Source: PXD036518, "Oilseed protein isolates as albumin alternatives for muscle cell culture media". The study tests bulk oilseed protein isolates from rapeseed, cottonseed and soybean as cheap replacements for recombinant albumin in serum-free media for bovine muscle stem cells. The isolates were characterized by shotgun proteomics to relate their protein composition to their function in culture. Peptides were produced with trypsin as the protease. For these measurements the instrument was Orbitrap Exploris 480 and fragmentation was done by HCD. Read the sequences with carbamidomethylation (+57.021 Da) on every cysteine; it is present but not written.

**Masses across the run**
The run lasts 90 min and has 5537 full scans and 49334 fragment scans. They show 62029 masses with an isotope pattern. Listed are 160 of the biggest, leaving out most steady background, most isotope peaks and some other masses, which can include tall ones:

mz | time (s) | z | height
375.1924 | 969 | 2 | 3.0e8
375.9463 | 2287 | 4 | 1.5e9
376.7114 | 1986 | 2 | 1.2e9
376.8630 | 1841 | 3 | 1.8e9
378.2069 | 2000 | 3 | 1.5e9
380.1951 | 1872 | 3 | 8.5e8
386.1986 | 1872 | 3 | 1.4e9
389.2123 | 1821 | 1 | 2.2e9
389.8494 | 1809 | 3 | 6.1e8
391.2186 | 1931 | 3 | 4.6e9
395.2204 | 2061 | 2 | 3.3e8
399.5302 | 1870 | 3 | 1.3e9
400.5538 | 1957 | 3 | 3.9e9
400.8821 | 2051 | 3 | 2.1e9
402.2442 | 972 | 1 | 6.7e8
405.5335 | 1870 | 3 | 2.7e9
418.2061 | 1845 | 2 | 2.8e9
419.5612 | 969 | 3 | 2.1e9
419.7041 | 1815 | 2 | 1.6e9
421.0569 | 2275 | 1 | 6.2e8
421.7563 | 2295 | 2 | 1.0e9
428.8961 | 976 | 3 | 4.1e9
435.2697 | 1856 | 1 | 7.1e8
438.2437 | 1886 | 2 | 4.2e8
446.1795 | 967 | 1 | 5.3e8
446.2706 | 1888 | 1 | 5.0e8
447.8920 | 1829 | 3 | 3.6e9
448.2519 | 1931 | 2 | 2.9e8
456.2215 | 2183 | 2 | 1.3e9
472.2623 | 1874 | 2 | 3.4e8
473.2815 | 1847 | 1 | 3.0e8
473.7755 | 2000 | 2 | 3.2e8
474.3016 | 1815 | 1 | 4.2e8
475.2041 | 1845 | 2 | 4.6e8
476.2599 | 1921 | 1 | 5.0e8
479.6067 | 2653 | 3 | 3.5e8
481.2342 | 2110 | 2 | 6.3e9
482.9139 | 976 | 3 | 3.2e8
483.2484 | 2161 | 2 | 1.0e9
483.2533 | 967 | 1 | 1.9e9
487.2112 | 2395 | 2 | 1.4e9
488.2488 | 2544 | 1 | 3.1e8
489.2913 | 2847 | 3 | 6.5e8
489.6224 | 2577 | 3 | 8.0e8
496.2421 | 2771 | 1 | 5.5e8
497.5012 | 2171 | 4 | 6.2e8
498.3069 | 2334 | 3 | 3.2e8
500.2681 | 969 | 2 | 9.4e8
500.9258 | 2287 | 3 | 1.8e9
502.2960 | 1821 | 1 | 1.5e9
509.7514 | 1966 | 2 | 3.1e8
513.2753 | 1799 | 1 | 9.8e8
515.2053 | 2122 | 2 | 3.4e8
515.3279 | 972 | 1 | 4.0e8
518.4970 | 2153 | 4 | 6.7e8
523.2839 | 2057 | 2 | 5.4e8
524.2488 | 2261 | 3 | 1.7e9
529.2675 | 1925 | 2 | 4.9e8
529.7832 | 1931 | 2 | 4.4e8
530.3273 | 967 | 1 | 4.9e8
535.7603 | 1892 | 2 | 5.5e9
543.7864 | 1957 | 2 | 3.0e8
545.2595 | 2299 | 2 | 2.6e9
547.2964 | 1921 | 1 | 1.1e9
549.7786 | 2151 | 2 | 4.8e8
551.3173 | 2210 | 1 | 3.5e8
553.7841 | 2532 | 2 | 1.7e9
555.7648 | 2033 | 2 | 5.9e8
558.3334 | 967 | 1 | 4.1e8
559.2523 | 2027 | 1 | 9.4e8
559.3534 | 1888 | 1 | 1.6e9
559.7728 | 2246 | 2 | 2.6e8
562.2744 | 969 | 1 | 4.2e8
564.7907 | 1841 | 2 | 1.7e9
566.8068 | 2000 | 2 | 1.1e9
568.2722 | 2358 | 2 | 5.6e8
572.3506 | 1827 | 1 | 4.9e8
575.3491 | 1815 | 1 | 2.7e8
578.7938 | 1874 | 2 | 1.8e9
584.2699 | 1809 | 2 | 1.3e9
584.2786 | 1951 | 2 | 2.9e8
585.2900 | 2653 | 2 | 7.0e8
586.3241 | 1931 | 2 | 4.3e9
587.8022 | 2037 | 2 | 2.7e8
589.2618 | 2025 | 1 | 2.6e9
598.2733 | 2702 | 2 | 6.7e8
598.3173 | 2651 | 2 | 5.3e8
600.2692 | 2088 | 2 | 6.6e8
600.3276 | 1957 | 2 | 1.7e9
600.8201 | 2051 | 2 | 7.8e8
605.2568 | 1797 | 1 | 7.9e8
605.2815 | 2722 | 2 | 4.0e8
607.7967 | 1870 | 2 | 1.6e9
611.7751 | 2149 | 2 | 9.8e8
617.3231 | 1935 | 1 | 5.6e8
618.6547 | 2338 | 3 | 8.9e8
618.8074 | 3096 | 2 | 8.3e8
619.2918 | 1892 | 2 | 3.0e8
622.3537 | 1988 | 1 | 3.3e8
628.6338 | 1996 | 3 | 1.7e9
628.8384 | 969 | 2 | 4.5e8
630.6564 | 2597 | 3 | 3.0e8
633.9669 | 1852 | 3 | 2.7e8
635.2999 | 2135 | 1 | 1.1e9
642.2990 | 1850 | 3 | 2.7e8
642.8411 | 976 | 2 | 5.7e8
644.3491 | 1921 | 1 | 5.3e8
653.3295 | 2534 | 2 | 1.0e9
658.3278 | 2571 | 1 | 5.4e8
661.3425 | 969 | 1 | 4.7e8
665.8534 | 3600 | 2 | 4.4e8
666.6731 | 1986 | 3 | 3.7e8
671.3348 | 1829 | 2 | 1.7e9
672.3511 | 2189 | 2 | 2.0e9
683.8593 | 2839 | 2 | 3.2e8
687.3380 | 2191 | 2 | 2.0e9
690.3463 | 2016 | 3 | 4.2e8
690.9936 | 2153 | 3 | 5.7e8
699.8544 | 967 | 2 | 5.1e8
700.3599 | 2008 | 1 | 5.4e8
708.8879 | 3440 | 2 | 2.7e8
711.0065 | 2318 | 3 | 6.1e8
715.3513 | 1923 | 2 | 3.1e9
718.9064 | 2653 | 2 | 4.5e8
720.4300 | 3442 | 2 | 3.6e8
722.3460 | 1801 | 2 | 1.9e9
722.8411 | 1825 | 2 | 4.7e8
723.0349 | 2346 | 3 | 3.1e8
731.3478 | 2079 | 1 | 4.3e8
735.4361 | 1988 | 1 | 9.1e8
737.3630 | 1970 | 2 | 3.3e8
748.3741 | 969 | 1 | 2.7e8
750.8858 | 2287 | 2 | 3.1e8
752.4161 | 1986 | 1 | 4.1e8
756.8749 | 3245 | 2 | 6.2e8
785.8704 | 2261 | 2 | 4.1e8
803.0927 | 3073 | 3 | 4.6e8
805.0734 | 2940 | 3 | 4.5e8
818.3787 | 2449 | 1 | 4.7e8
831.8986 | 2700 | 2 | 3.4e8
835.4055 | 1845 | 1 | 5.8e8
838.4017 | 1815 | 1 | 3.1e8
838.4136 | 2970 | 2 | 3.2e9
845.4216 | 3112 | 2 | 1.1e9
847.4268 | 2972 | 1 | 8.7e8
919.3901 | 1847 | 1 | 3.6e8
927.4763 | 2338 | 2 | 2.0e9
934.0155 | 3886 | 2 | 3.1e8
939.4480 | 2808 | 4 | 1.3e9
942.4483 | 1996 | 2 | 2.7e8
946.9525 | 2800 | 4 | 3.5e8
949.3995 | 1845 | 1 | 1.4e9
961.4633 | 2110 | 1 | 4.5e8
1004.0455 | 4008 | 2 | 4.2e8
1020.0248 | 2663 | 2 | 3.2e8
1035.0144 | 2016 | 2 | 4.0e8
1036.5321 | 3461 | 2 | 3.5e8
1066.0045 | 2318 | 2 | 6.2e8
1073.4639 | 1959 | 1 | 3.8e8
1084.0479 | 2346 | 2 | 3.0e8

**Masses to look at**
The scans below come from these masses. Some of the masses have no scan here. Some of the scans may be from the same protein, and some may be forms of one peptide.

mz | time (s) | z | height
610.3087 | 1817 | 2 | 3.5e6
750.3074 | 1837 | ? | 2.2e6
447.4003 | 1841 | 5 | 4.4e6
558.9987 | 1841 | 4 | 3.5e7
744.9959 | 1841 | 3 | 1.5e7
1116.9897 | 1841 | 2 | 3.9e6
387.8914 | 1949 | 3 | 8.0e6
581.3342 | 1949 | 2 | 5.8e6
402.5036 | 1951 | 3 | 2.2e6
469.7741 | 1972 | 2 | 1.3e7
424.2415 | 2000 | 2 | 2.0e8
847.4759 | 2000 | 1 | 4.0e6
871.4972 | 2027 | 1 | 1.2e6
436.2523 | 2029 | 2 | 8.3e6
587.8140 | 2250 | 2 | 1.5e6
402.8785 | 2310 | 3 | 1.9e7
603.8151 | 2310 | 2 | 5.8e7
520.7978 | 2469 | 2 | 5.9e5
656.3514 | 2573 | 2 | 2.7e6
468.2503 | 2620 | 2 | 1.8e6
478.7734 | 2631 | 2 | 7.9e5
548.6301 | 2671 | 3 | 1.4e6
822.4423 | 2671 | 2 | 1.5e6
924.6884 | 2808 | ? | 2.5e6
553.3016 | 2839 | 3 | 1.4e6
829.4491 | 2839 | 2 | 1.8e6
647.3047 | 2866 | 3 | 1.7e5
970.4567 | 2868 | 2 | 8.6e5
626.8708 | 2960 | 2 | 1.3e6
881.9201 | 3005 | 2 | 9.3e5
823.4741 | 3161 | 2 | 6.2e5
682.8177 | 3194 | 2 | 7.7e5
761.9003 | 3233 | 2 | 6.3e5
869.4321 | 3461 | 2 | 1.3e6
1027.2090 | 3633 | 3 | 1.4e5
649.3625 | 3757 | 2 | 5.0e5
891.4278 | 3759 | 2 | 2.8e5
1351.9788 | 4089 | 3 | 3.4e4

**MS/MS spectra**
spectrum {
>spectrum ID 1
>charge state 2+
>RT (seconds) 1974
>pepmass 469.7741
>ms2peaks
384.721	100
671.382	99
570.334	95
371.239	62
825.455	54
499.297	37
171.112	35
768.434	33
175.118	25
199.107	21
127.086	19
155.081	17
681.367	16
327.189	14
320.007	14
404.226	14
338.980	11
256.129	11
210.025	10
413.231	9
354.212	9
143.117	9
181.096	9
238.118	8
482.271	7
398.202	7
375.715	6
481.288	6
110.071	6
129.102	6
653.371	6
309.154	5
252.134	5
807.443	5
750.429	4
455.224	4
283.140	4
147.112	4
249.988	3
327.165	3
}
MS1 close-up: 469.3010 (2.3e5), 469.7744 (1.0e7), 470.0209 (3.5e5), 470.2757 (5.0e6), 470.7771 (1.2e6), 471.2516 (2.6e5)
Interpreted peaks: y1 +R (175.118); y3 +PV (371.239); y4 +Q (499.297); y5 +A (570.334); y6 +T (671.382); y7 +P (768.434); y7^2 (384.721); y8 +G (825.455); y8^2 (413.231); b2 +LG (171.112); y3-NH3 (354.212); y4-H2O (481.288); y4-NH3 (482.271); y6-H2O (653.371); y6-H2O^2 (327.189); y7-H2O (750.429); y7-H2O^2 (375.715); y8-H2O (807.443); y8-H2O^2 (404.226); a2 (143.117); int. GP-CO (127.086); int. GP (155.081); int. PT-H2O (181.096); int. PT (199.107); int. GPT-H2O (238.118); int. GPT (256.129); int. GPTA (327.165); int. PTAQ (398.202)
Best candidate: LGPTAQPVR
Assignment confidence: 99%
Source protein: hypothetical protein (DARMORV10_C09P69160.1, A0A816JDR3)

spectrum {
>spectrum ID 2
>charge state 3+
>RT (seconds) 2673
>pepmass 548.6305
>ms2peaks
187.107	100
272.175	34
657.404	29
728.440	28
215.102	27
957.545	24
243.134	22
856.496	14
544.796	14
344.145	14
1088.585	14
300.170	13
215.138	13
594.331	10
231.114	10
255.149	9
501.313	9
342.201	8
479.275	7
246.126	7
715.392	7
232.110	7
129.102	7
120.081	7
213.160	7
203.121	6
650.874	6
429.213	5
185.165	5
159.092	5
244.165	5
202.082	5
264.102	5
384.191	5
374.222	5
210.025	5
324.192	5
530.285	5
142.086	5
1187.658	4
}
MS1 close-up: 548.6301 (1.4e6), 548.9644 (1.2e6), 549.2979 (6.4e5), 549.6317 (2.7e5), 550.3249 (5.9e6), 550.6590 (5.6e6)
Interpreted peaks: y2 +PK (244.165); y4 +TR (501.313); y6 +GV (657.404); y7 +A (728.440); y8 +Q (856.496); y9 +T (957.545); y9^2 (479.275); y10 +M (1088.585); y10^2 (544.796); y11 +V (1187.658); y11^2 (594.331); y12^2 +L (650.874); y13^2 +E (715.392); b2 +DV (215.102); b3 +E (344.145); y1-H2O (129.102); a2 (187.107); int. LV-CO (185.165); int. VM-CO (203.121); int. LV (213.160); int. EL-CO (215.138); int. VM (231.114); int. EL (243.134); int. VEL-H2O (324.192); int. VEL (342.201)
Best candidate: DVELVMTQAGVTRPK
Assignment confidence: 99%
Source protein: a variant or close relative of BnaA01g30630D protein (BnaA01g30630D, A0A078IMF0)

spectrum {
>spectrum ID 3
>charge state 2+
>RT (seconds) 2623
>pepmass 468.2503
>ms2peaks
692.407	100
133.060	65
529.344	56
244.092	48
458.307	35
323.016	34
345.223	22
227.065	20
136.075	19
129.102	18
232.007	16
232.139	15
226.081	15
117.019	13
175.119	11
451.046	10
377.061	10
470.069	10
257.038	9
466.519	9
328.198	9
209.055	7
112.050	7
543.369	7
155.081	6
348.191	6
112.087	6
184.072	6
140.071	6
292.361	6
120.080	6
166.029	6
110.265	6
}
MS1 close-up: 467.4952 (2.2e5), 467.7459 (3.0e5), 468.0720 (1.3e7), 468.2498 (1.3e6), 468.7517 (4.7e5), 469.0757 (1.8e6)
Interpreted peaks: y1 +R (175.119); y2 +G (232.139); y3 +I (345.223); y4 +I (458.307); y5 +A (529.344); y6 +Y (692.407); b2 +DQ (244.092); y3-NH3 (328.198); b2-H2O (226.081); b2-NH3 (227.065); int. YAI (348.191); immonium R-NH3 (112.087); immonium Y (136.075)
Best candidate: DQYAIIGR
Assignment confidence: 99%
Source protein: Oleosin (BnaA03g47170D, C3S7G3)

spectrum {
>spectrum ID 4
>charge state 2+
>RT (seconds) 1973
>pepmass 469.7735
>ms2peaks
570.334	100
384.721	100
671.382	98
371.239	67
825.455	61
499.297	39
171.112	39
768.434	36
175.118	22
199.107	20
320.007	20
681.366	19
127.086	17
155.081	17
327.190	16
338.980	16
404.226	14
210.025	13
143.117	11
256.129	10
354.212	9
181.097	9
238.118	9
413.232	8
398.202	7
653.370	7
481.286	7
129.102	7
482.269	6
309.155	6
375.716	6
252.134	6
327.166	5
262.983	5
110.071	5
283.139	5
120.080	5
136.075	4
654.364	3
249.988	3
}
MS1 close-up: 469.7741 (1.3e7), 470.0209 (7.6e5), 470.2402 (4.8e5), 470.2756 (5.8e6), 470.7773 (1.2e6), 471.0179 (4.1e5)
Same precursor as scan 1 and at about the same time. The peaks in common include that scan's y3, y4, y5, y6, y7, y7^2, y8 and y8^2.
Interpreted peaks: y1 +R (175.118); y3 +PV (371.239); y4 +Q (499.297); y5 +A (570.334); y6 +T (671.382); y7 +P (768.434); y7^2 (384.721); y8 +G (825.455); y8^2 (413.232); b2 +LG (171.112); y3-NH3 (354.212); y4-H2O (481.286); y4-NH3 (482.269); y6-H2O (653.370); y6-H2O^2 (327.190); y7-H2O^2 (375.716); y8-H2O^2 (404.226); a2 (143.117); int. GP-CO (127.086); int. GP (155.081); int. PT-H2O (181.097); int. PT (199.107); int. GPT-H2O (238.118); int. GPT (256.129); int. GPTA (327.166); int. PTAQ (398.202)
Best candidate: LGPTAQPVR
Assignment confidence: 99%
Source protein: hypothetical protein (DARMORV10_C09P69160.1, A0A816JDR3)

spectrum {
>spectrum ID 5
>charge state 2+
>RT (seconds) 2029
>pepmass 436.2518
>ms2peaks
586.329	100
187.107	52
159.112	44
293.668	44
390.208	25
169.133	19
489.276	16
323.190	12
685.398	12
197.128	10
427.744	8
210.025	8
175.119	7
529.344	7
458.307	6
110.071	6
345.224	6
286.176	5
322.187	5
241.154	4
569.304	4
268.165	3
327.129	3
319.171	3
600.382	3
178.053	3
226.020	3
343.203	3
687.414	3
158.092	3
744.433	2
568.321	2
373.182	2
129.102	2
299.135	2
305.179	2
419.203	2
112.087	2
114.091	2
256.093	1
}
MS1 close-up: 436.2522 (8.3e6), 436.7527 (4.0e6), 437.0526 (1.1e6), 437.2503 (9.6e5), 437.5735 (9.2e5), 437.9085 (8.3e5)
Interpreted peaks: y1 +R (175.119); y3 +SG (319.171); y4 +A (390.208); y5 +V (489.276); y6 +P (586.329); y6^2 (293.668); y7 +V (685.398); y7^2 (343.203); b2 +SV (187.107); b3 +V (286.176); y1-NH3 (158.092); y4-NH3 (373.182); y6-H2O (568.321); y6-NH3 (569.304); b3-H2O (268.165); a2 (159.112); int. VP-CO (169.133); int. VP (197.128); immonium R-NH3 (112.087)
Best candidate: SVVPVASGR
Assignment confidence: 99%
Source protein: hypothetical protein (DARMORV10_C09P69160.1, A0A816JDR3)

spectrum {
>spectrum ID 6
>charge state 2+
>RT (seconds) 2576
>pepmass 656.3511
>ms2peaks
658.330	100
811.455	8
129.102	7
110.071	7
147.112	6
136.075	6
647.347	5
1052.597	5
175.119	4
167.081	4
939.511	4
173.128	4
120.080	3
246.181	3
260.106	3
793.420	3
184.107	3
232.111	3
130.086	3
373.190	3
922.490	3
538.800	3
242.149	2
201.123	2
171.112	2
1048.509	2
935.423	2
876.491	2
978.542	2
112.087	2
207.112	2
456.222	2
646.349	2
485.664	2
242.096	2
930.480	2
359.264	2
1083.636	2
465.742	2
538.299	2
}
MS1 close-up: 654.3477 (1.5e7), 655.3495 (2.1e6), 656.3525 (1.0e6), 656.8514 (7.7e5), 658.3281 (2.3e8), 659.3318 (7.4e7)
Interpreted peaks: y1 +K (147.112); y2 +V (246.181); y3 +I (359.264); y7 (811.455); y8 +Q (939.511); y9 +L (1052.597); b2 +QM (260.106); b3 +L (373.190); y1-H2O (129.102); y1-NH3 (130.086); y8-NH3 (922.490); b2-H2O (242.096); b8-H2O (935.423); b9-H2O (1048.509); a2 (232.111); precursor-H2O^2 (647.347); immonium Y (136.075)
Best candidate: QMLQSTTYIVK
Assignment confidence: 99%
Source protein: hypothetical protein (DARMORV10_C09P69160.1, A0A816JDR3)

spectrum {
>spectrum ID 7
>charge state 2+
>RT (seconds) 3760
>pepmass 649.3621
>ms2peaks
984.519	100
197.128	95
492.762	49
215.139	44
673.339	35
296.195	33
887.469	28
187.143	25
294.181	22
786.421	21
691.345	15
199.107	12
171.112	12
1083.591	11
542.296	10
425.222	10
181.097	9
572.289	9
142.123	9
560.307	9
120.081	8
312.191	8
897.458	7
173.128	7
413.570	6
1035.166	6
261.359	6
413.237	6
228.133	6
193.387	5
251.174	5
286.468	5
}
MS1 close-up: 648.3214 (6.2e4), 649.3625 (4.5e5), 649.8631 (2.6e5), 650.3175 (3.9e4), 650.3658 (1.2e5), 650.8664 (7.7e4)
Interpreted peaks: y2 +FK (294.181); y3 +M (425.222); y4 +F (572.289); y5 +T (673.339); y6 +I (786.421); y7 +T (887.469); y8 +P (984.519); y8^2 (492.762); y9 +V (1083.591); y9^2 (542.296); b2 +IT (215.139); b2-H2O (197.128); b3-H2O (296.195); a2 (187.143); int. PT-CO (171.112); int. PT-H2O (181.097); int. PT (199.107); int. PTI (312.191); int. PTIT (413.237); int. PTITF (560.307); int. PTITFM (691.345); immonium F (120.081)
Best candidate: ITVPTITFMFK
Assignment confidence: 99%
Source protein: hypothetical protein (DARMORV10_C09P69160.1, A0A816JDR3)

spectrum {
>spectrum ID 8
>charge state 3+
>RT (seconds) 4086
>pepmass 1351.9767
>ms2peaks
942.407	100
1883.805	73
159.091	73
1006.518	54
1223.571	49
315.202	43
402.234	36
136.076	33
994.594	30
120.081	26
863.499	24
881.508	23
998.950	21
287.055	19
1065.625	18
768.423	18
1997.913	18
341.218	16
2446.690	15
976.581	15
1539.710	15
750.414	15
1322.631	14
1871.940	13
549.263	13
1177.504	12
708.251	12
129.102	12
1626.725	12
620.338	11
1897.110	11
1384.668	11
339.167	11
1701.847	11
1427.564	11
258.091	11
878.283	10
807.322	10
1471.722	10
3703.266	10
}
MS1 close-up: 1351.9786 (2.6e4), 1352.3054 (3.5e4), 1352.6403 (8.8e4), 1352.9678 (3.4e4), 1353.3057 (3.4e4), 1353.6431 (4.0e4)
Interpreted peaks: y3 +PAK (315.202); y4 +S (402.234); y6 +AF (620.338); y10 (1006.518); y12 +GC (1223.571); y13 +V (1322.631); y16 +SGC (1626.725); y18 +PC (1883.805); y18^2 (942.407); y19^2 +L (998.950); b8 (768.423); b9 +L (881.508); b10 +L (994.594); b11 +A (1065.625); b17 (1701.847); b19 +VA (1871.940); y1-H2O (129.102); b8-H2O (750.414); b9-H2O (863.499); b10-H2O (976.581); int. PC (258.091); immonium F (120.081); immonium W (159.091)
Best candidate: IGTPAQSLLLAMDTSSDVAWLPCSGCVGCPSTTAFSPAK
Assignment confidence: 90%
Source protein: hypothetical protein (DARMORV10_C09P69160.1, A0A816JDR3)

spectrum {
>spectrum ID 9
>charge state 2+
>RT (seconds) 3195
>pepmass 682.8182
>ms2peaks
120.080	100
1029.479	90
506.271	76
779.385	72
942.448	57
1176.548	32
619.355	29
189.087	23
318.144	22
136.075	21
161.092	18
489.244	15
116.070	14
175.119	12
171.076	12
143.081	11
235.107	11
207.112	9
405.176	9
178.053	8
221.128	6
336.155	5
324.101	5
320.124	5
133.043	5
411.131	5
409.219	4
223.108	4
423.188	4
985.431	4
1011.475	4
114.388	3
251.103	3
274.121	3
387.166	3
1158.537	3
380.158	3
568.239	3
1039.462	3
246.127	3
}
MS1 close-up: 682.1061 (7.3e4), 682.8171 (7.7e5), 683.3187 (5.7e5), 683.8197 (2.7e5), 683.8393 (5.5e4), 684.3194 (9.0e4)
Interpreted peaks: y1 +R (175.119); y3 +SF (409.219); y4 +P (506.271); y5 +L (619.355); y6 +C (779.385); y7 +Y (942.448); y8 +S (1029.479); y9 +F (1176.548); b2 +ST (189.087); b3 +F (336.155); b4 +S (423.188); y4-NH3 (489.244); y8-H2O (1011.475); y9-H2O (1158.537); b2-H2O (171.076); b3-H2O (318.144); b4-H2O (405.176); b5-H2O (568.239); a2 (161.092); int. FS-CO (207.112); int. SY-CO (223.108); int. FS (235.107); int. CL-CO (246.127); int. SY (251.103); int. CL (274.121); int. YC (324.101); int. SYC (411.131); immonium F (120.080); immonium C(cam) (133.043); immonium Y (136.075)
Best candidate: STFSYCLPSFR
Assignment confidence: 99%
Source protein: hypothetical protein (DARMORV10_C09P69160.1, A0A816JDR3)

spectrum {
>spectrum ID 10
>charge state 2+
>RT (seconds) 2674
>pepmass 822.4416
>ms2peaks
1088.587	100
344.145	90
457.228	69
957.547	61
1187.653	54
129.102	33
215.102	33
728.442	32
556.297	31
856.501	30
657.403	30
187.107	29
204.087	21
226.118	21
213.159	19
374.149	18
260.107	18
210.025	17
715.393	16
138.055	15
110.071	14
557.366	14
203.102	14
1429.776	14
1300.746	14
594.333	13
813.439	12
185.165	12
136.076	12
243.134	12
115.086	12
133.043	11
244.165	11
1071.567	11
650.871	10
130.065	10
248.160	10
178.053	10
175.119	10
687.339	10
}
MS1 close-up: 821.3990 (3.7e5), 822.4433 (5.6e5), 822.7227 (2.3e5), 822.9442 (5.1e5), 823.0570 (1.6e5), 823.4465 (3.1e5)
The same neutral mass as scan 2, in a different charge state and at about the same time. The peaks in common include that scan's y7, y8, y9, y10, y11, y11^2, y12^2 and y13^2.
Interpreted peaks: y2 +PK (244.165); y6 (657.403); y7 +A (728.442); y8 +Q (856.501); y9 +T (957.547); y10 +M (1088.587); y11 +V (1187.653); y11^2 (594.333); y12 +L (1300.746); y12^2 (650.871); y13 +E (1429.776); y13^2 (715.393); b2 +DV (215.102); b3 +E (344.145); b4 +L (457.228); b5 +V (556.297); b6 +M (687.339); y1-H2O (129.102); y10-NH3 (1071.567); a2 (187.107); precursor-H2O^2 (813.439); int. LV-CO (185.165); int. LV (213.159); int. EL (243.134)
Best candidate: DVELVMTQAGVTRPK
Assignment confidence: 99%
Source protein: a variant or close relative of BnaA01g30630D protein (BnaA01g30630D, A0A078IMF0)

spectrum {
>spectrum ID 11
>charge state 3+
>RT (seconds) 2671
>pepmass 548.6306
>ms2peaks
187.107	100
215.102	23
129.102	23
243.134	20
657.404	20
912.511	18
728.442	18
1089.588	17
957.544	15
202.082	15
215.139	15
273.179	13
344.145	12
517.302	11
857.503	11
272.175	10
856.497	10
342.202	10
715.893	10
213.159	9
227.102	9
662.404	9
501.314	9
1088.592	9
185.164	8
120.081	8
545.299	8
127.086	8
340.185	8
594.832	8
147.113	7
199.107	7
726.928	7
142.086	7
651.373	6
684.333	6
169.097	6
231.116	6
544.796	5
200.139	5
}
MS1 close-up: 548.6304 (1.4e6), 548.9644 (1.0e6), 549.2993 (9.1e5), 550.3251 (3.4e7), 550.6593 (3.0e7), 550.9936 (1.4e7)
Same precursor as scan 2 and at about the same time. Recurring here: that scan's b3, y4, y6, y7, y8, y9, y10 and y10^2.
Interpreted peaks: y1 +K (147.113); y4 +TRP (501.314); y6 +GV (657.404); y7 +A (728.442); y8 +Q (856.497); y9 +T (957.544); y10 +M (1088.592); y10^2 (544.796); b2 +DV (215.102); b3 +E (344.145); y1-H2O (129.102); a2 (187.107); int. LV-CO (185.164); int. LV (213.159); int. EL-CO (215.139); int. VM (231.116); int. EL (243.134); int. VEL (342.202); y8 13C (857.503)
Best candidate: DVELVMTQAGVTRPK
Assignment confidence: 99%
Source protein: a variant or close relative of BnaA01g30630D protein (BnaA01g30630D, A0A078IMF0)

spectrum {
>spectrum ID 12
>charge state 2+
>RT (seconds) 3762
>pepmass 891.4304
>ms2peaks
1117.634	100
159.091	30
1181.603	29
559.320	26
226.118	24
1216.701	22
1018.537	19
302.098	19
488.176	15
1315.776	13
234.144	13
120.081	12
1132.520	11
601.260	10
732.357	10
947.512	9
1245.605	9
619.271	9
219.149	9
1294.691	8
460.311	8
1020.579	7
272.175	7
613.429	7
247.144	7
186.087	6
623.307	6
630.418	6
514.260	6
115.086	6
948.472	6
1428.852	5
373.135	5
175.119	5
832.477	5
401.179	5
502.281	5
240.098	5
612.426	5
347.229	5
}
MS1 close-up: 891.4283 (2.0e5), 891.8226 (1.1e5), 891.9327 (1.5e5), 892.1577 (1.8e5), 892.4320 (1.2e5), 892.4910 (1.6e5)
Interpreted peaks: y2 +SK (234.144); y3 +I (347.229); y4 +L (460.311); y6 +GI (630.418); y8 +SD (832.477); y10 +AD (1018.537); y11 +Y (1181.603); y12 +L (1294.691); b3 +DGE (302.098); b4 +W (488.176); b5 +L (601.260); immonium W (159.091)
Best candidate: DGEWLYADSDGILISK
Assignment confidence: 99%
Source protein: 4-hydroxy-4-methyl-2-oxoglutarate aldolase (HID58_009253, A0ABQ8DTU8)

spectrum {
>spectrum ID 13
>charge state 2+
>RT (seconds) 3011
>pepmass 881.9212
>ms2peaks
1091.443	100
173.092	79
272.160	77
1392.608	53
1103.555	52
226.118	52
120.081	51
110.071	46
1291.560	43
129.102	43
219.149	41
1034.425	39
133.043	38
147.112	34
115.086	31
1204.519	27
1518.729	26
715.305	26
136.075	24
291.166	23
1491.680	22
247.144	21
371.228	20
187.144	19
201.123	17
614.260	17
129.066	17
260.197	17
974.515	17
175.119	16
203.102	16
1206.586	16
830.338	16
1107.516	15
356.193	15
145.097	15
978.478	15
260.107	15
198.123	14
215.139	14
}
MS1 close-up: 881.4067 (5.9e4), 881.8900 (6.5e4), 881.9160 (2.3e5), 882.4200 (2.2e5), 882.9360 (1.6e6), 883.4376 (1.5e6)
Interpreted peaks: y1 +K (147.112); y3 +SG (291.166); y5 +CY (614.260); y6 +T (715.305); y7 +D (830.338); y9 +GF (1034.425); y10 +G (1091.443); y11 +L (1204.519); y12 +S (1291.560); y13 +T (1392.608); y14 +V (1491.680); b2 +TA (173.092); b3 +V (272.160); b4 +V (371.228); y1-H2O (129.102); a2 (145.097); int. VT (201.123); immonium F (120.081); immonium C(cam) (133.043); immonium Y (136.075)
Best candidate: TAVVTSLGGFDTCYSGK
Assignment confidence: 99%
Source protein: hypothetical protein (DARMORV10_C09P69160.1, A0A816JDR3)

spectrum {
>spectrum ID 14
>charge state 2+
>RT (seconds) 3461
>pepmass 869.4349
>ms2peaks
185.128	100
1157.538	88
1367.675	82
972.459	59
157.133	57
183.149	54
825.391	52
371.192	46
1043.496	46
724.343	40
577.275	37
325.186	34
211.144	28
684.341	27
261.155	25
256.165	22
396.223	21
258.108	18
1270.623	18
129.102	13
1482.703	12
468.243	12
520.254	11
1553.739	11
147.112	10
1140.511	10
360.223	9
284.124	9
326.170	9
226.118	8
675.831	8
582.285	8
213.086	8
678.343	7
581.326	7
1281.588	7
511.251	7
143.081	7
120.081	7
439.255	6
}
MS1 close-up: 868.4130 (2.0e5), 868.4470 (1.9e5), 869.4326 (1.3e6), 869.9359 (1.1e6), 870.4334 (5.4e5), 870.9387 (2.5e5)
Interpreted peaks: y1 +K (147.112); y2 +N (261.155); y3 +V (360.223); y4 +C (520.254); y5 +G (577.275); y6 +F (724.343); y7 +T (825.391); y8 +F (972.459); y9 +A (1043.496); y10 +N (1157.538); y11 +I (1270.623); y12 +P (1367.675); y12^2 (684.341); y13 +D (1482.703); y14 +A (1553.739); b2 +LA (185.128); b3 +A (256.165); b4 +D (371.192); b5 +P (468.243); b6 +I (581.326); y1-H2O (129.102); y10-NH3 (1140.511); y12-NH3^2 (675.831); b7-NH3 (678.343); a2 (157.133); int. AA (143.081); int. PI-CO (183.149); int. PI (211.144); int. DP (213.086); int. AAD (258.108); int. ADP (284.124); int. PIN (325.186); int. DPI (326.170); int. PINA (396.223); immonium F (120.081)
Best candidate: LAADPINAFTFGCVNK
Assignment confidence: 99%
Source protein: hypothetical protein (DARMORV10_C09P69160.1, A0A816JDR3)

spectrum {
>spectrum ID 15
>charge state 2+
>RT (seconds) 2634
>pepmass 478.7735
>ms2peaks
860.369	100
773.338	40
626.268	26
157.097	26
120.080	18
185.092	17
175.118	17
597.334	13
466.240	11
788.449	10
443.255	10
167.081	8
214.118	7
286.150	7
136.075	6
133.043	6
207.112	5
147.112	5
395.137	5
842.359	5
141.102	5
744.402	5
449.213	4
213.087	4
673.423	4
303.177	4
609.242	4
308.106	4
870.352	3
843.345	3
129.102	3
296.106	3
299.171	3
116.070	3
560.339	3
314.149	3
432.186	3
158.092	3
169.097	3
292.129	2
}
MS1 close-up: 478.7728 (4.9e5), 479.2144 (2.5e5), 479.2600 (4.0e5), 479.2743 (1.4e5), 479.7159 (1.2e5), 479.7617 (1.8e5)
Interpreted peaks: y1 +K (147.112); y5 (560.339); y6 +L (673.423); y7 +D (788.449); y8^2 +P (443.255); b2 +AP (169.097); y1-H2O (129.102); a2 (141.102)
Best candidate: APDLSNVIK
Assignment confidence: 90%
Source protein: BnaA01g30630D protein (BnaA01g30630D, A0A078IMF0)

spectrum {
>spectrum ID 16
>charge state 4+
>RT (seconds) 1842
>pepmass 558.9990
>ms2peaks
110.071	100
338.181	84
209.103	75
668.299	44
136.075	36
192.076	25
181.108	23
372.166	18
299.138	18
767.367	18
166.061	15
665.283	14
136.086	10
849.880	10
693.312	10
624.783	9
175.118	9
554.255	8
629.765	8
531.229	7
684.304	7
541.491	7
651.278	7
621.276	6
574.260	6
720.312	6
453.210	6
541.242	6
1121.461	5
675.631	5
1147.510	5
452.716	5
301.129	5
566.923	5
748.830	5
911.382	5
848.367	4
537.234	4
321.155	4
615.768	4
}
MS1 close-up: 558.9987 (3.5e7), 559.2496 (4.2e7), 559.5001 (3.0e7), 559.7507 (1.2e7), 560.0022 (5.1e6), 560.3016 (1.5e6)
Interpreted peaks: y1 +R (175.118); y2 +Y (338.181); y3 +D (453.210); y4 +T (554.255); y5 +N (668.299); y6 +V (767.367); y7^2 +H (452.716); y10 +GGE (1147.510); y10^2 (574.260); y11^2 +T (624.783); y12^2 +H (693.312); y15^2 +GQQ (849.880); y15^3 (566.923); y16^3 +Y (621.276); y17^3 +Y (675.631); y18^4 +H (541.242); b2 +AH (209.103); b3 +Y (372.166); b6 +YGQ (720.312); b7 +Q (848.367); b12^2 (665.283); y2-NH3 (321.155); y4-NH3 (537.234); y5-NH3 (651.278); y12-H2O^2 (684.304); y13-NH3^2 (748.830); a2 (181.108); int. HY (301.129); immonium H (110.071); immonium Y (136.075); y18^4 13C (541.491)
Best candidate: AHYYGQQHTGGEHVNTDYR
Assignment confidence: 99%
Source protein: Oleosin (BnaA03g47170D, C3S7G3)

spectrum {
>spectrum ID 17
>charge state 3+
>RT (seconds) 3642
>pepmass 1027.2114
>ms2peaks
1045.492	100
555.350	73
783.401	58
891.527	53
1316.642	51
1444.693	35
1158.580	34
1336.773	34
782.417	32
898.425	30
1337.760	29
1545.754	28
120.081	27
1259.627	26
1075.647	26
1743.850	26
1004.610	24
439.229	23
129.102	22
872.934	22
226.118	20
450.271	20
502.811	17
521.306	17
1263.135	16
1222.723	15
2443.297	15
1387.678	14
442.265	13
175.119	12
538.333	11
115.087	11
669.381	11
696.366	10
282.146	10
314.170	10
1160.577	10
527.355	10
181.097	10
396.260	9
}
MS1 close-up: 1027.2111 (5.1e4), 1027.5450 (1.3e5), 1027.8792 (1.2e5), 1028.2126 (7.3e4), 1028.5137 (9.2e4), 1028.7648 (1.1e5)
Interpreted peaks: y1 +R (175.119); y3 +YT (439.229); y6 +GTV (696.366); y7 +S (783.401); y8 +D (898.425); y9 +F (1045.492); y10 +I (1158.580); y11 +T (1259.627); y12 +G (1316.642); y13 +A (1387.678); y14 +G (1444.693); y15 +T (1545.754); y17 +PT (1743.850); y25^2 (1263.135); b4 (442.265); b5 +I (555.350); b9 (891.527); b10 +I (1004.610); b10^2 (502.811); b11 +A (1075.647); b11^2 (538.333); b12 +F (1222.723); b13 +N (1336.773); a5 (527.355); int. VVD (314.170); int. PPAAI (450.271); int. PPAAIA (521.306); immonium F (120.081)
Best candidate: KVVDIPPAAIAFNPTTGAGTIFDSGTVYTR
Assignment confidence: 99%
Source protein: hypothetical protein (DARMORV10_C09P69160.1, A0A816JDR3)

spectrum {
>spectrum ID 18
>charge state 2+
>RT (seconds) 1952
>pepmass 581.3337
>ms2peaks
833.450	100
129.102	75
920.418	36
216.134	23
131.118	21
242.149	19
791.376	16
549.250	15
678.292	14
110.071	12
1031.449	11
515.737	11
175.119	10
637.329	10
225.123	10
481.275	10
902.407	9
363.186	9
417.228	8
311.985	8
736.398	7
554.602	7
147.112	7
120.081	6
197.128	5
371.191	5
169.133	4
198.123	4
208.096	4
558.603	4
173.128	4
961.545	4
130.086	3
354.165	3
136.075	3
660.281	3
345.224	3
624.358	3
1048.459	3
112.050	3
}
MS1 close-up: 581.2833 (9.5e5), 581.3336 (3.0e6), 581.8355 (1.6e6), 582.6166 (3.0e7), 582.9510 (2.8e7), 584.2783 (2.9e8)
Interpreted peaks: y1 +R (175.119); y3 +AV (345.224); y5 +YE (637.329); y6 +V (736.398); y7 +P (833.450); y7^2 (417.228); y8 +K (961.545); y8^2 (481.275); a2 (173.128); immonium Y (136.075)
Best candidate: LSKPVYEAVR
Assignment confidence: 99%
Source protein: hypothetical protein (DARMORV10_C09P69160.1, A0A816JDR3)

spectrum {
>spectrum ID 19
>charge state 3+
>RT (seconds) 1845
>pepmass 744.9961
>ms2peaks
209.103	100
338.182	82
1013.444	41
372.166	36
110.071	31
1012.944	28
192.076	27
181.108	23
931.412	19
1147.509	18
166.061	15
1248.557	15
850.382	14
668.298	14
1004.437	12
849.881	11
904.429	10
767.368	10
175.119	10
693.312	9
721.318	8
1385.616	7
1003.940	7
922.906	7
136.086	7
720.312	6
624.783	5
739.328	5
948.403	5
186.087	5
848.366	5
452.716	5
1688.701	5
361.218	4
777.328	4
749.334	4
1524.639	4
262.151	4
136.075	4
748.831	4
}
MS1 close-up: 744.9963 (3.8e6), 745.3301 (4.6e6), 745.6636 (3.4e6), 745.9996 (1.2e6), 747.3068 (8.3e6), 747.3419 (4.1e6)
The same neutral mass as scan 16, in a different charge state and at about the same time. Shared peaks include scan 16's y2, y5, y6, y7^2, y10, y11^2, y12^2 and y15^2.
Interpreted peaks: y1 +R (175.119); y2 +Y (338.182); y5 +NTD (668.298); y6 +V (767.368); y7 +H (904.429); y7^2 (452.716); y10 +GGE (1147.509); y11 +T (1248.557); y11^2 (624.783); y12 +H (1385.616); y12^2 (693.312); y15^2 +GQQ (849.881); y16^2 +Y (931.412); y17^2 +Y (1012.944); y18^3 +H (721.318); b2 +AH (209.103); b3 +Y (372.166); b6 +YGQ (720.312); b7 +Q (848.366); b17^2 (948.403); y13-NH3^2 (748.831); y16-NH3^2 (922.906); y17-H2O^2 (1003.940); y17-NH3^2 (1004.437); a2 (181.108); precursor-NH3^3 (739.328); int. GQ (186.087); immonium H (110.071); immonium Y (136.075); y13-NH3^2 13C (749.334); y15^2 13C (850.382); y17^2 13C (1013.444)
Best candidate: AHYYGQQHTGGEHVNTDYR
Assignment confidence: 99%
Source protein: Oleosin (BnaA03g47170D, C3S7G3)

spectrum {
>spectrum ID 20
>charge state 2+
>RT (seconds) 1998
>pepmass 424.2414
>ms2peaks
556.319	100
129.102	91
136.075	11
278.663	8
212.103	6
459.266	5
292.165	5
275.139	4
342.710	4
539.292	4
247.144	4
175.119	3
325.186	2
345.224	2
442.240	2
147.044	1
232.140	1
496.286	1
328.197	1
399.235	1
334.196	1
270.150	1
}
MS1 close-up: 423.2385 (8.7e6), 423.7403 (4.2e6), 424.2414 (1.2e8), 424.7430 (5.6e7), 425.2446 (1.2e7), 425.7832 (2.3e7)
Interpreted peaks: y1 +R (175.119); y3 +GL (345.224); y4 +N (459.266); y5 +P (556.319); y5^2 (278.663); b2 +KY (292.165); y3-NH3 (328.197); y4-NH3 (442.240); y5-NH3 (539.292); y5-NH3^2 (270.150); b2-NH3 (275.139); int. PN (212.103); immonium Y (136.075)
Best candidate: KYPNGLR
Assignment confidence: 98%
Source protein: NAC domain-containing protein (HID58_076287, A0ABQ7YQA7)

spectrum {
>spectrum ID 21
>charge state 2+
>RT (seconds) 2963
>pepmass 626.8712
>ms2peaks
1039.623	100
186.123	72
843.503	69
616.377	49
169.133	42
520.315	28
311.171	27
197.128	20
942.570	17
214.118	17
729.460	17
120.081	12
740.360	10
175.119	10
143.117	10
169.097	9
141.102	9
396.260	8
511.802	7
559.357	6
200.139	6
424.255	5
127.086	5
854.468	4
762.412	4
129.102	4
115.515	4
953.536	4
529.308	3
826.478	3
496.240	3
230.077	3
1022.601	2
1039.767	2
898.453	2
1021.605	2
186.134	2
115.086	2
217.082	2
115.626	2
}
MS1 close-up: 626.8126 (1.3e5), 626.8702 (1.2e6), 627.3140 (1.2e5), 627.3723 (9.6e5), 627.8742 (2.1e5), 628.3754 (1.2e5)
Interpreted peaks: y1 +R (175.119); y5 (559.357); y6 +G (616.377); y7 +I (729.460); y8 +N (843.503); y9 +V (942.570); y10 +P (1039.623); y10^2 (520.315); b2 +NV (214.118); b3 +P (311.171); y8-NH3 (826.478); y10-H2O (1021.605); y10-NH3 (1022.601); y10-NH3^2 (511.802); a2 (186.123); int. VP-CO (169.133); int. VP (197.128); int. PVNI (424.255)
Best candidate: NVPVNIGGTLIR
Assignment confidence: 99%
Source protein: 4-hydroxy-4-methyl-2-oxoglutarate aldolase (HID58_009253, A0ABQ8DTU8)

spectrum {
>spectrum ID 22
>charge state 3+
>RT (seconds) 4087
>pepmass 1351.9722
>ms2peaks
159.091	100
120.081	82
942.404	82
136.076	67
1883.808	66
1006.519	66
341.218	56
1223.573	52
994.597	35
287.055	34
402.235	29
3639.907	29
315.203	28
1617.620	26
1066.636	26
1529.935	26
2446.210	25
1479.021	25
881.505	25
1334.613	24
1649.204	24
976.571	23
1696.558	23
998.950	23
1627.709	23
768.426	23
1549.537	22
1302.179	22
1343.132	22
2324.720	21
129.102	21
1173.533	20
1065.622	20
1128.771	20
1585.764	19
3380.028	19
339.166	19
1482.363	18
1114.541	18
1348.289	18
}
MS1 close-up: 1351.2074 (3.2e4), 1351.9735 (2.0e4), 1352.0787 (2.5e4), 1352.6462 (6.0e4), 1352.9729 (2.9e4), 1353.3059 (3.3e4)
The same precursor as scan 8 and at about the same time. Recurring here: scan 8's b11, y3, y4, y10, y12, y18, y18^2 and y19^2.
Interpreted peaks: y3 +PAK (315.203); y4 +S (402.235); y10 (1006.519); y12 +GC (1223.573); y18 (1883.808); y18^2 (942.404); y19^2 +L (998.950); b8 (768.426); b9 +L (881.505); b10 +L (994.597); b11 +A (1065.622); y1-H2O (129.102); immonium F (120.081); immonium W (159.091)
Best candidate: IGTPAQSLLLAMDTSSDVAWLPCSGCVGCPSTTAFSPAK
Assignment confidence: 90%
Source protein: hypothetical protein (DARMORV10_C09P69160.1, A0A816JDR3)

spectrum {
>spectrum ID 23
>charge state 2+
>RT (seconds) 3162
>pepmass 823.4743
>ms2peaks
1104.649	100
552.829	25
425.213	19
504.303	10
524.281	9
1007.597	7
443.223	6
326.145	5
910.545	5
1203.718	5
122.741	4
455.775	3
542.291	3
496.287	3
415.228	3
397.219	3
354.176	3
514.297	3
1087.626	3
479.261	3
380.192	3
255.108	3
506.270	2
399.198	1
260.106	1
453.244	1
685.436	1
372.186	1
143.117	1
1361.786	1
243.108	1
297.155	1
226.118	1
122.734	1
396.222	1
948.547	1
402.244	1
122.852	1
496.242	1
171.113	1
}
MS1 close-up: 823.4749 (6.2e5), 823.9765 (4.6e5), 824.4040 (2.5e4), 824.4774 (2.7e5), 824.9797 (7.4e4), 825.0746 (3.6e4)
Interpreted peaks: y4 (402.244); y7 +GLL (685.436); y9 +PQ (910.545); y9^2 (455.775); y10 +P (1007.597); y10^2 (504.303); y11 +P (1104.649); y11^2 (552.829); y12 +V (1203.718); y14 +GT (1361.786); b2 +VA (171.113); b6 (443.223); b7 +V (542.291); y11-NH3 (1087.626); b6-H2O (425.213); b7-H2O (524.281); a2 (143.117); a6 (415.228); a7 (514.297); int. PQ (226.118); int. AGGG (243.108); int. PPQG (380.192); int. PQGL (396.222)
Best candidate: VAGGGTVPPPQGLLGLGR
Assignment confidence: 90%
Source protein: hypothetical protein (DARMORV10_C09P69160.1, A0A816JDR3)

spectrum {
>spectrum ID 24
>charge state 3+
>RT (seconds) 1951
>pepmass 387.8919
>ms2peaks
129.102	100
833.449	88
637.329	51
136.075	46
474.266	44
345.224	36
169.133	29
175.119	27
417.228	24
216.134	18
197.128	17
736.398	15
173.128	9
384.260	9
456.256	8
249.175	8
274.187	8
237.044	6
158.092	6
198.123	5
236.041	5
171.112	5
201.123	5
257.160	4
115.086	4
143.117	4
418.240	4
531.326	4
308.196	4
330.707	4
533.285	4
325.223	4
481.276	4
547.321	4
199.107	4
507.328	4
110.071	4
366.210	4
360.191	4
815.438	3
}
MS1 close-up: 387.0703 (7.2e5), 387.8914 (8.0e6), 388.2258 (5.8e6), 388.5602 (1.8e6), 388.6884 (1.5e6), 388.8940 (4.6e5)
The same neutral mass as scan 18, in a different charge state and at about the same time. The peaks in common include that scan's y1, y3, y5, y6, y7, y7^2 and y8^2.
Interpreted peaks: y1 +R (175.119); y2 +V (274.187); y3 +A (345.224); y4 +E (474.266); y5 +Y (637.329); y6 +V (736.398); y7 +P (833.449); y7^2 (417.228); y8^2 +K (481.276); b2 +LS (201.123); y1-NH3 (158.092); y2-NH3 (257.160); y4-H2O (456.256); y6-NH3^2 (360.191); y7-H2O (815.438); b5-H2O (507.328); a2 (173.128); int. AV-CO (143.117); int. PV-CO (169.133); int. AV (171.112); int. PV (197.128); int. SK-H2O (198.123); int. SK (216.134); int. KPV (325.223); immonium Y (136.075)
Best candidate: LSKPVYEAVR
Assignment confidence: 99%
Source protein: hypothetical protein (DARMORV10_C09P69160.1, A0A816JDR3)

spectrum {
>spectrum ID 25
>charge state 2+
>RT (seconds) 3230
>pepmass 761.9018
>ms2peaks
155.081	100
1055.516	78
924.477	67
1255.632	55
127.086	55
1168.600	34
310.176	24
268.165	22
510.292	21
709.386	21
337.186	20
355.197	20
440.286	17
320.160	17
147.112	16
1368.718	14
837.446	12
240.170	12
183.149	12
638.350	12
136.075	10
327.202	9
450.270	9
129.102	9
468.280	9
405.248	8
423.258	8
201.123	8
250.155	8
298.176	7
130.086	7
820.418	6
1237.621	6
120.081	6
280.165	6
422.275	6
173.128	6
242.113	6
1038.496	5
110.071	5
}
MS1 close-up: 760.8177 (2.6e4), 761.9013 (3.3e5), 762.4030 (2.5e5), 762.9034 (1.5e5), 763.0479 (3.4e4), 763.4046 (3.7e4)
Interpreted peaks: y1 +K (147.112); y2 +Y (310.176); y3 +L (423.258); y4 +S (510.292); y5 +Q (638.350); y6 +A (709.386); y7 +Q (837.446); y8 +S (924.477); y9 +M (1055.516); y10 +L (1168.600); y11 +S (1255.632); y12 +L (1368.718); b2 +GP (155.081); b3 +L (268.165); b4 +S (355.197); b5 +L (468.280); y1-H2O (129.102); y1-NH3 (130.086); y3-H2O (405.248); y7-NH3 (820.418); y9-NH3 (1038.496); y11-H2O (1237.621); b3-H2O (250.155); b4-H2O (337.186); b5-H2O (450.270); a2 (127.086); a3 (240.170); a4 (327.202); a5 (440.286); int. LS-CO (173.128); int. LS (201.123); int. PLS-H2O (280.165); int. PLS (298.176); immonium Y (136.075)
Best candidate: GPLSLMSQAQSLYK
Assignment confidence: 99%
Source protein: hypothetical protein (DARMORV10_C09P69160.1, A0A816JDR3)

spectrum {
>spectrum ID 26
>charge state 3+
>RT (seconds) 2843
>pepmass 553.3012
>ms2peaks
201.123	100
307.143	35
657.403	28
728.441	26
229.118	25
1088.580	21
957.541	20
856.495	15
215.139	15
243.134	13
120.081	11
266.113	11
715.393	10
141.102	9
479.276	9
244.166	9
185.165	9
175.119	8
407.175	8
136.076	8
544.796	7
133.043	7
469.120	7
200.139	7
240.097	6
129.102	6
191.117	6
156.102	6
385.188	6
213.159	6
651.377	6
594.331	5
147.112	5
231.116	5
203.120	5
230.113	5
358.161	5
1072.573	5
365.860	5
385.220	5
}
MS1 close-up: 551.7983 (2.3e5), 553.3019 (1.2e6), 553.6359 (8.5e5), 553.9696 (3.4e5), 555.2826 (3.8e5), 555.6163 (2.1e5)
Interpreted peaks: y1 +K (147.112); y2 +P (244.166); y6 (657.403); y7 +A (728.441); y8 +Q (856.495); y9 +T (957.541); y9^2 (479.276); y10 +M (1088.580); y10^2 (544.796); y11^2 +V (594.331); y13^2 +EL (715.393); b2 +DI (229.118); b3 +E (358.161); y1-H2O (129.102); a2 (201.123); int. LV-CO (185.165); int. VM-CO (203.120); int. LV (213.159); int. IE-CO (215.139); int. TQ (230.113); int. VM (231.116); int. IE (243.134)
Best candidate: DIELVMTQAGVTRPK
Assignment confidence: 99%
Source protein: BnaA01g30630D protein (BnaA01g30630D, A0A078IMF0)

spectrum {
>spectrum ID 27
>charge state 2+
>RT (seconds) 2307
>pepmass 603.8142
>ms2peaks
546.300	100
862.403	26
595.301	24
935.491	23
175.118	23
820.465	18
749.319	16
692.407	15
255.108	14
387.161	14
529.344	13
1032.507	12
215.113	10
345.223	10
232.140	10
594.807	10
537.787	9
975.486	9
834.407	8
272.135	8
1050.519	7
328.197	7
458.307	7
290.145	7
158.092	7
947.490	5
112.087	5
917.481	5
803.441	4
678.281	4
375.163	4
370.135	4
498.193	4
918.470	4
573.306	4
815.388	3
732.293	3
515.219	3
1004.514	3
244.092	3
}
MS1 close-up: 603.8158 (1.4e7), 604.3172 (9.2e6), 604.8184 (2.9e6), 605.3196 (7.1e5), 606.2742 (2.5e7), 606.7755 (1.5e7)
Against scan 3, the neutral mass is about 271.13 Da heavier. Shared peaks include that scan's y1, y2, y3, y4, y5 and y6. Shifted by that mass: scan 3's b2 to 515.219 (b4 here).
Interpreted peaks: y1 +R (175.118); y2 +G (232.140); y3 +I (345.223); y4 +I (458.307); y5 +A (529.344); y6 +Y (692.407); y7 +Q (820.465); y8 +D (935.491); y9^2 +R (546.300); b2 +DR (272.135); b3 +D (387.161); b4 +Q (515.219); b5 +Y (678.281); b6 +A (749.319); b6^2 (375.163); b7 +I (862.403); b8 +I (975.486); b9 +G (1032.507); y1-NH3 (158.092); y2-NH3 (215.113); y3-NH3 (328.197); y7-NH3 (803.441); y8-H2O (917.481); y8-NH3 (918.470); y9-NH3^2 (537.787); b2-NH3 (255.108); b3-NH3 (370.135); b4-NH3 (498.193); b6-NH3 (732.293); a7 (834.407); a8 (947.490); a9 (1004.514); precursor-H2O^2 (594.807); precursor-NH3^2 (595.301); int. DQ (244.092); immonium R-NH3 (112.087)
Best candidate: DRDQYAIIGR
Assignment confidence: 99%
Source protein: Oleosin (BnaA03g47170D, C3S7G3)

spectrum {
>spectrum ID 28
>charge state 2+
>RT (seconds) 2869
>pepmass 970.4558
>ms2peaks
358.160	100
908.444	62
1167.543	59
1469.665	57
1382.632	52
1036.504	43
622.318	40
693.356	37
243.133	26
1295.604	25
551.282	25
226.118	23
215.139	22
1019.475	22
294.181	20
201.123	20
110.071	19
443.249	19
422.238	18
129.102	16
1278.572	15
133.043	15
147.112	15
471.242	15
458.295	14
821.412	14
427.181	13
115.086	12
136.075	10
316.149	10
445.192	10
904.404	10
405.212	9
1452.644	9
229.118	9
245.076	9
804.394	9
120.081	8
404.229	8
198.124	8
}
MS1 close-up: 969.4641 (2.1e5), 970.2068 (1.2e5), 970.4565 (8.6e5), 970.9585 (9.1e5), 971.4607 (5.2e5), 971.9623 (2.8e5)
Interpreted peaks: y1 +K (147.112); y2 +F (294.181); y3 +Q (422.238); y4 +E (551.282); y5 +A (622.318); y6 +A (693.356); y7 +Q (821.412); y8 +S (908.444); y9 +Q (1036.504); y10 +M (1167.543); y11 +Q (1295.604); y12 +S (1382.632); y13 +S (1469.665); b2 +IE (243.133); b3 +D (358.160); b4 +L (471.242); b8 (904.404); y1-H2O (129.102); y3-H2O (404.229); y3-NH3 (405.212); y7-NH3 (804.394); y9-NH3 (1019.475); y11-NH3 (1278.572); y13-NH3 (1452.644); a2 (215.139); a4 (443.249); int. LS (201.123); int. DL (229.118); int. ED (245.076); int. DLS (316.149); int. EDLS (445.192); immonium F (120.081)
Best candidate: IEDLSSQMQSQAAEQFK
Assignment confidence: 99%
Source protein: BnaA01g30630D protein (BnaA01g30630D, A0A078IMF0)

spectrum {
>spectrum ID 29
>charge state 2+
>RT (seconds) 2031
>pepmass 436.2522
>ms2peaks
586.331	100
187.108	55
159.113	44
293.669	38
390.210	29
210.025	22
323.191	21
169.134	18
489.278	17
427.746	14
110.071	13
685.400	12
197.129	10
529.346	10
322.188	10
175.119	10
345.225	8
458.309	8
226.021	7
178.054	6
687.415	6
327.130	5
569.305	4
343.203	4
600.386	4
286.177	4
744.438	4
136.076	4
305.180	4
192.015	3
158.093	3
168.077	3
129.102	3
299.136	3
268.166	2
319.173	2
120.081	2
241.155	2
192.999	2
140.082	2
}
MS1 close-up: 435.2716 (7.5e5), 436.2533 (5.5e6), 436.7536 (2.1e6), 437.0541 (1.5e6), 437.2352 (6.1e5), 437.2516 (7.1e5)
Same precursor as scan 5 and at about the same time. Recurring here: that scan's y1, y3, y4, y5, y6, y6^2, y7 and y7^2.
Interpreted peaks: y1 +R (175.119); y3 +SG (319.173); y4 +A (390.210); y5 +V (489.278); y6 +P (586.331); y6^2 (293.669); y7 +V (685.400); y7^2 (343.203); b2 +SV (187.108); b3 +V (286.177); y1-NH3 (158.093); y6-NH3 (569.305); b3-H2O (268.166); a2 (159.113); int. VP-CO (169.134); int. VP (197.129)
Best candidate: SVVPVASGR
Assignment confidence: 99%
Source protein: hypothetical protein (DARMORV10_C09P69160.1, A0A816JDR3)

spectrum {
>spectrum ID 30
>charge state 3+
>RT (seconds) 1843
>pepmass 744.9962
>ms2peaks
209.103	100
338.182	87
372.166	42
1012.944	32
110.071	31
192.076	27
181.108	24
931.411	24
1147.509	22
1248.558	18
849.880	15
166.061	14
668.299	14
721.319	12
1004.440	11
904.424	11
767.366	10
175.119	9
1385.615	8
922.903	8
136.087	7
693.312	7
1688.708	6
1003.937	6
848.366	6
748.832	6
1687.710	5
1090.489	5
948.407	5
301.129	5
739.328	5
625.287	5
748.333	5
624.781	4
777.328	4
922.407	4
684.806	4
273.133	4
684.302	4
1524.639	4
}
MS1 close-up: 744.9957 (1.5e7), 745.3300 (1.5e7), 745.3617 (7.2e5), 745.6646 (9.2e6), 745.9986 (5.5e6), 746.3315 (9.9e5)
Same neutral mass as scan 16, at another charge and at about the same time. Shared peaks include scan 16's y1, y2, y5, y6, y10, y11^2, y12^2 and y15^2.
Interpreted peaks: y1 +R (175.119); y2 +Y (338.182); y5 +NTD (668.299); y6 +V (767.366); y7 +H (904.424); y9 +GE (1090.489); y10 +G (1147.509); y11 +T (1248.558); y11^2 (624.781); y12 +H (1385.615); y12^2 (693.312); y15^2 +GQQ (849.880); y16^2 +Y (931.411); y17^2 +Y (1012.944); y18^3 +H (721.319); b2 +AH (209.103); b3 +Y (372.166); b7 (848.366); b17^2 (948.407); y12-H2O^2 (684.302); y13-H2O^2 (748.333); y13-NH3^2 (748.832); y16-H2O^2 (922.407); y16-NH3^2 (922.903); y17-H2O^2 (1003.937); y17-NH3^2 (1004.440); a2 (181.108); precursor-NH3^3 (739.328); int. HY-CO (273.133); int. HY (301.129); immonium H (110.071); y11^2 13C (625.287); y12-H2O^2 13C (684.806)
Best candidate: AHYYGQQHTGGEHVNTDYR
Assignment confidence: 99%
Source protein: Oleosin (BnaA03g47170D, C3S7G3)

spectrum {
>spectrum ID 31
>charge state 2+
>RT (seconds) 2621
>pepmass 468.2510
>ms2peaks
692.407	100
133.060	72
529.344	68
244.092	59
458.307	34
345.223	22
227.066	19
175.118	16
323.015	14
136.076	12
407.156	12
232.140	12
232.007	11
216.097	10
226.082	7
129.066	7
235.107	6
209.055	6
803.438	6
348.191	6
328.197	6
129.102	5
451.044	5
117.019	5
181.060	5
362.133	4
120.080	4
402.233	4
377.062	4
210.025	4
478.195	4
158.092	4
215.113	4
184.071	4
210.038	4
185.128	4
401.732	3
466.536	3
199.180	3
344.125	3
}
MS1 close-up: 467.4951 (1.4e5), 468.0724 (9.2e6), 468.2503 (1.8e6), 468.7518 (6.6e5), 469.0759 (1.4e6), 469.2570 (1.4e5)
The same precursor as scan 3 and at about the same time. Shared peaks include that scan's b2, y1, y2, y3, y4, y5 and y6.
Interpreted peaks: y1 +R (175.118); y2 +G (232.140); y3 +I (345.223); y4 +I (458.307); y5 +A (529.344); y6 +Y (692.407); b2 +DQ (244.092); b3 +Y (407.156); b4 +A (478.195); y1-NH3 (158.092); y2-NH3 (215.113); y3-NH3 (328.197); y7-NH3 (803.438); b2-H2O (226.082); b2-NH3 (227.066); a2 (216.097); int. AI (185.128); int. YA (235.107); int. YAI (348.191); immonium Y (136.076)
Best candidate: DQYAIIGR
Assignment confidence: 99%
Source protein: Oleosin (BnaA03g47170D, C3S7G3)

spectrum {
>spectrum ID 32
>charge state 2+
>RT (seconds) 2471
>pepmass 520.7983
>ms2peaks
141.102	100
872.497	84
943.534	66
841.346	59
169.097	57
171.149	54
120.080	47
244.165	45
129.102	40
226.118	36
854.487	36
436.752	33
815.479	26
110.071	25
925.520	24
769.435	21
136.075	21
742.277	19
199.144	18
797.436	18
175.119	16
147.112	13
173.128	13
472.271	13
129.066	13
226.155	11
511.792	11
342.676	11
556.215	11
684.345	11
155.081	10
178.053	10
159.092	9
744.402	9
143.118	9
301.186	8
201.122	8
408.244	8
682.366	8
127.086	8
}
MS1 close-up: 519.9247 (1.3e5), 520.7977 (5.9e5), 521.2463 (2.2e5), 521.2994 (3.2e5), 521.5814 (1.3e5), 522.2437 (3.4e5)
Interpreted peaks: no ion series assigned
Best candidate: no reliable match

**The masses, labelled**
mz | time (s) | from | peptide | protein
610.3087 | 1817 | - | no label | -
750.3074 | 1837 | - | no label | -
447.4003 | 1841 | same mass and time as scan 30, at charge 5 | AHYYGQQHTGGEHVNTDYR | Oleosin (C3S7G3)
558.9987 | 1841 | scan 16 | AHYYGQQHTGGEHVNTDYR | Oleosin (C3S7G3)
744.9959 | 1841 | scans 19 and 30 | AHYYGQQHTGGEHVNTDYR | Oleosin (C3S7G3)
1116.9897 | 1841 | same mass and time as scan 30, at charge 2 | AHYYGQQHTGGEHVNTDYR | Oleosin (C3S7G3)
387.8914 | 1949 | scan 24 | LSKPVYEAVR | hypothetical protein (A0A816JDR3)
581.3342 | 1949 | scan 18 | LSKPVYEAVR | hypothetical protein (A0A816JDR3)
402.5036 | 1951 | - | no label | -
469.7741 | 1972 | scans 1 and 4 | LGPTAQPVR | hypothetical protein (A0A816JDR3)
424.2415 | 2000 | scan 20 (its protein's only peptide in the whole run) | KYPNGLR | NAC domain-containing protein (A0ABQ7YQA7) (rests on one peptide)
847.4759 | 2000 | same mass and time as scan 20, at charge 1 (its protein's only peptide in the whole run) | KYPNGLR | NAC domain-containing protein (A0ABQ7YQA7) (rests on one peptide)
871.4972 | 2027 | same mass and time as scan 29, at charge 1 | SVVPVASGR | hypothetical protein (A0A816JDR3)
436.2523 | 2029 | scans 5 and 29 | SVVPVASGR | hypothetical protein (A0A816JDR3)
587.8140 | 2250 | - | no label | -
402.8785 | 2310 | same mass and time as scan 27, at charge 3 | DRDQYAIIGR | Oleosin (C3S7G3)
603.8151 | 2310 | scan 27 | DRDQYAIIGR | Oleosin (C3S7G3)
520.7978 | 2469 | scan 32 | no label | -
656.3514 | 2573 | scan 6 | QMLQSTTYIVK | hypothetical protein (A0A816JDR3)
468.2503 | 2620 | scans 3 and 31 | DQYAIIGR | Oleosin (C3S7G3)
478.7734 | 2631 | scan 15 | APDLSNVIK | BnaA01g30630D protein (A0A078IMF0)
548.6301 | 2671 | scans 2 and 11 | DVELVMTQAGVTRPK | a variant or close relative of BnaA01g30630D protein (A0A078IMF0)
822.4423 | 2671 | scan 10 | DVELVMTQAGVTRPK | a variant or close relative of BnaA01g30630D protein (A0A078IMF0)
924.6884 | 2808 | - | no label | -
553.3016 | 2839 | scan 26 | DIELVMTQAGVTRPK | BnaA01g30630D protein (A0A078IMF0)
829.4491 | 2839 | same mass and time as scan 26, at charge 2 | DIELVMTQAGVTRPK | BnaA01g30630D protein (A0A078IMF0)
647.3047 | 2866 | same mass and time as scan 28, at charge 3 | IEDLSSQMQSQAAEQFK | BnaA01g30630D protein (A0A078IMF0)
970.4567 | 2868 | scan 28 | IEDLSSQMQSQAAEQFK | BnaA01g30630D protein (A0A078IMF0)
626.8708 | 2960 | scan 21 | NVPVNIGGTLIR | 4-hydroxy-4-methyl-2-oxoglutarate aldolase (A0ABQ8DTU8)
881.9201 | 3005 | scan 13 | TAVVTSLGGFDTCYSGK | hypothetical protein (A0A816JDR3)
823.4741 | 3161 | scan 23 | VAGGGTVPPPQGLLGLGR | hypothetical protein (A0A816JDR3)
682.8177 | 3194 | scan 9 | STFSYCLPSFR | hypothetical protein (A0A816JDR3)
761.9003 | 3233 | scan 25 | GPLSLMSQAQSLYK | hypothetical protein (A0A816JDR3)
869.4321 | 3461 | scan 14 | LAADPINAFTFGCVNK | hypothetical protein (A0A816JDR3)
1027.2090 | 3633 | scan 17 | KVVDIPPAAIAFNPTTGAGTIFDSGTVYTR | hypothetical protein (A0A816JDR3)
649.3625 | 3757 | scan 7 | ITVPTITFMFK | hypothetical protein (A0A816JDR3)
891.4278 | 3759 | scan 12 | DGEWLYADSDGILISK | 4-hydroxy-4-methyl-2-oxoglutarate aldolase (A0ABQ8DTU8)
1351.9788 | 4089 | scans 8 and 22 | IGTPAQSLLLAMDTSSDVAWLPCSGCVGCPSTTAFSPAK | hypothetical protein (A0A816JDR3)

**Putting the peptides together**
- Scans 1, 4, 5, 6, 7, 8, 9, 13, 14, 17, 18, 22, 23, 24, 25 and 29: 12 peptides of hypothetical protein (DARMORV10_C09P69160.1, A0A816JDR3). These scans cover residues 83-102, 105-143, 192-250, 260-268, 296-335 and 346-373 of its 439 residues.
- Scans 2, 10, 11, 15, 26 and 28: 4 peptides of BnaA01g30630D protein (BnaA01g30630D, A0A078IMF0) or of its close relatives.
- Scans 3, 16, 19, 27, 30 and 31: 3 peptides of Oleosin (BnaA03g47170D, C3S7G3). These scans cover residues 23-32 and 154-172 of its 183 residues.
- Scans 12 and 21: 2 peptides of 4-hydroxy-4-methyl-2-oxoglutarate aldolase (HID58_009253, A0ABQ8DTU8). These scans cover residues 154-181 of its 186 residues.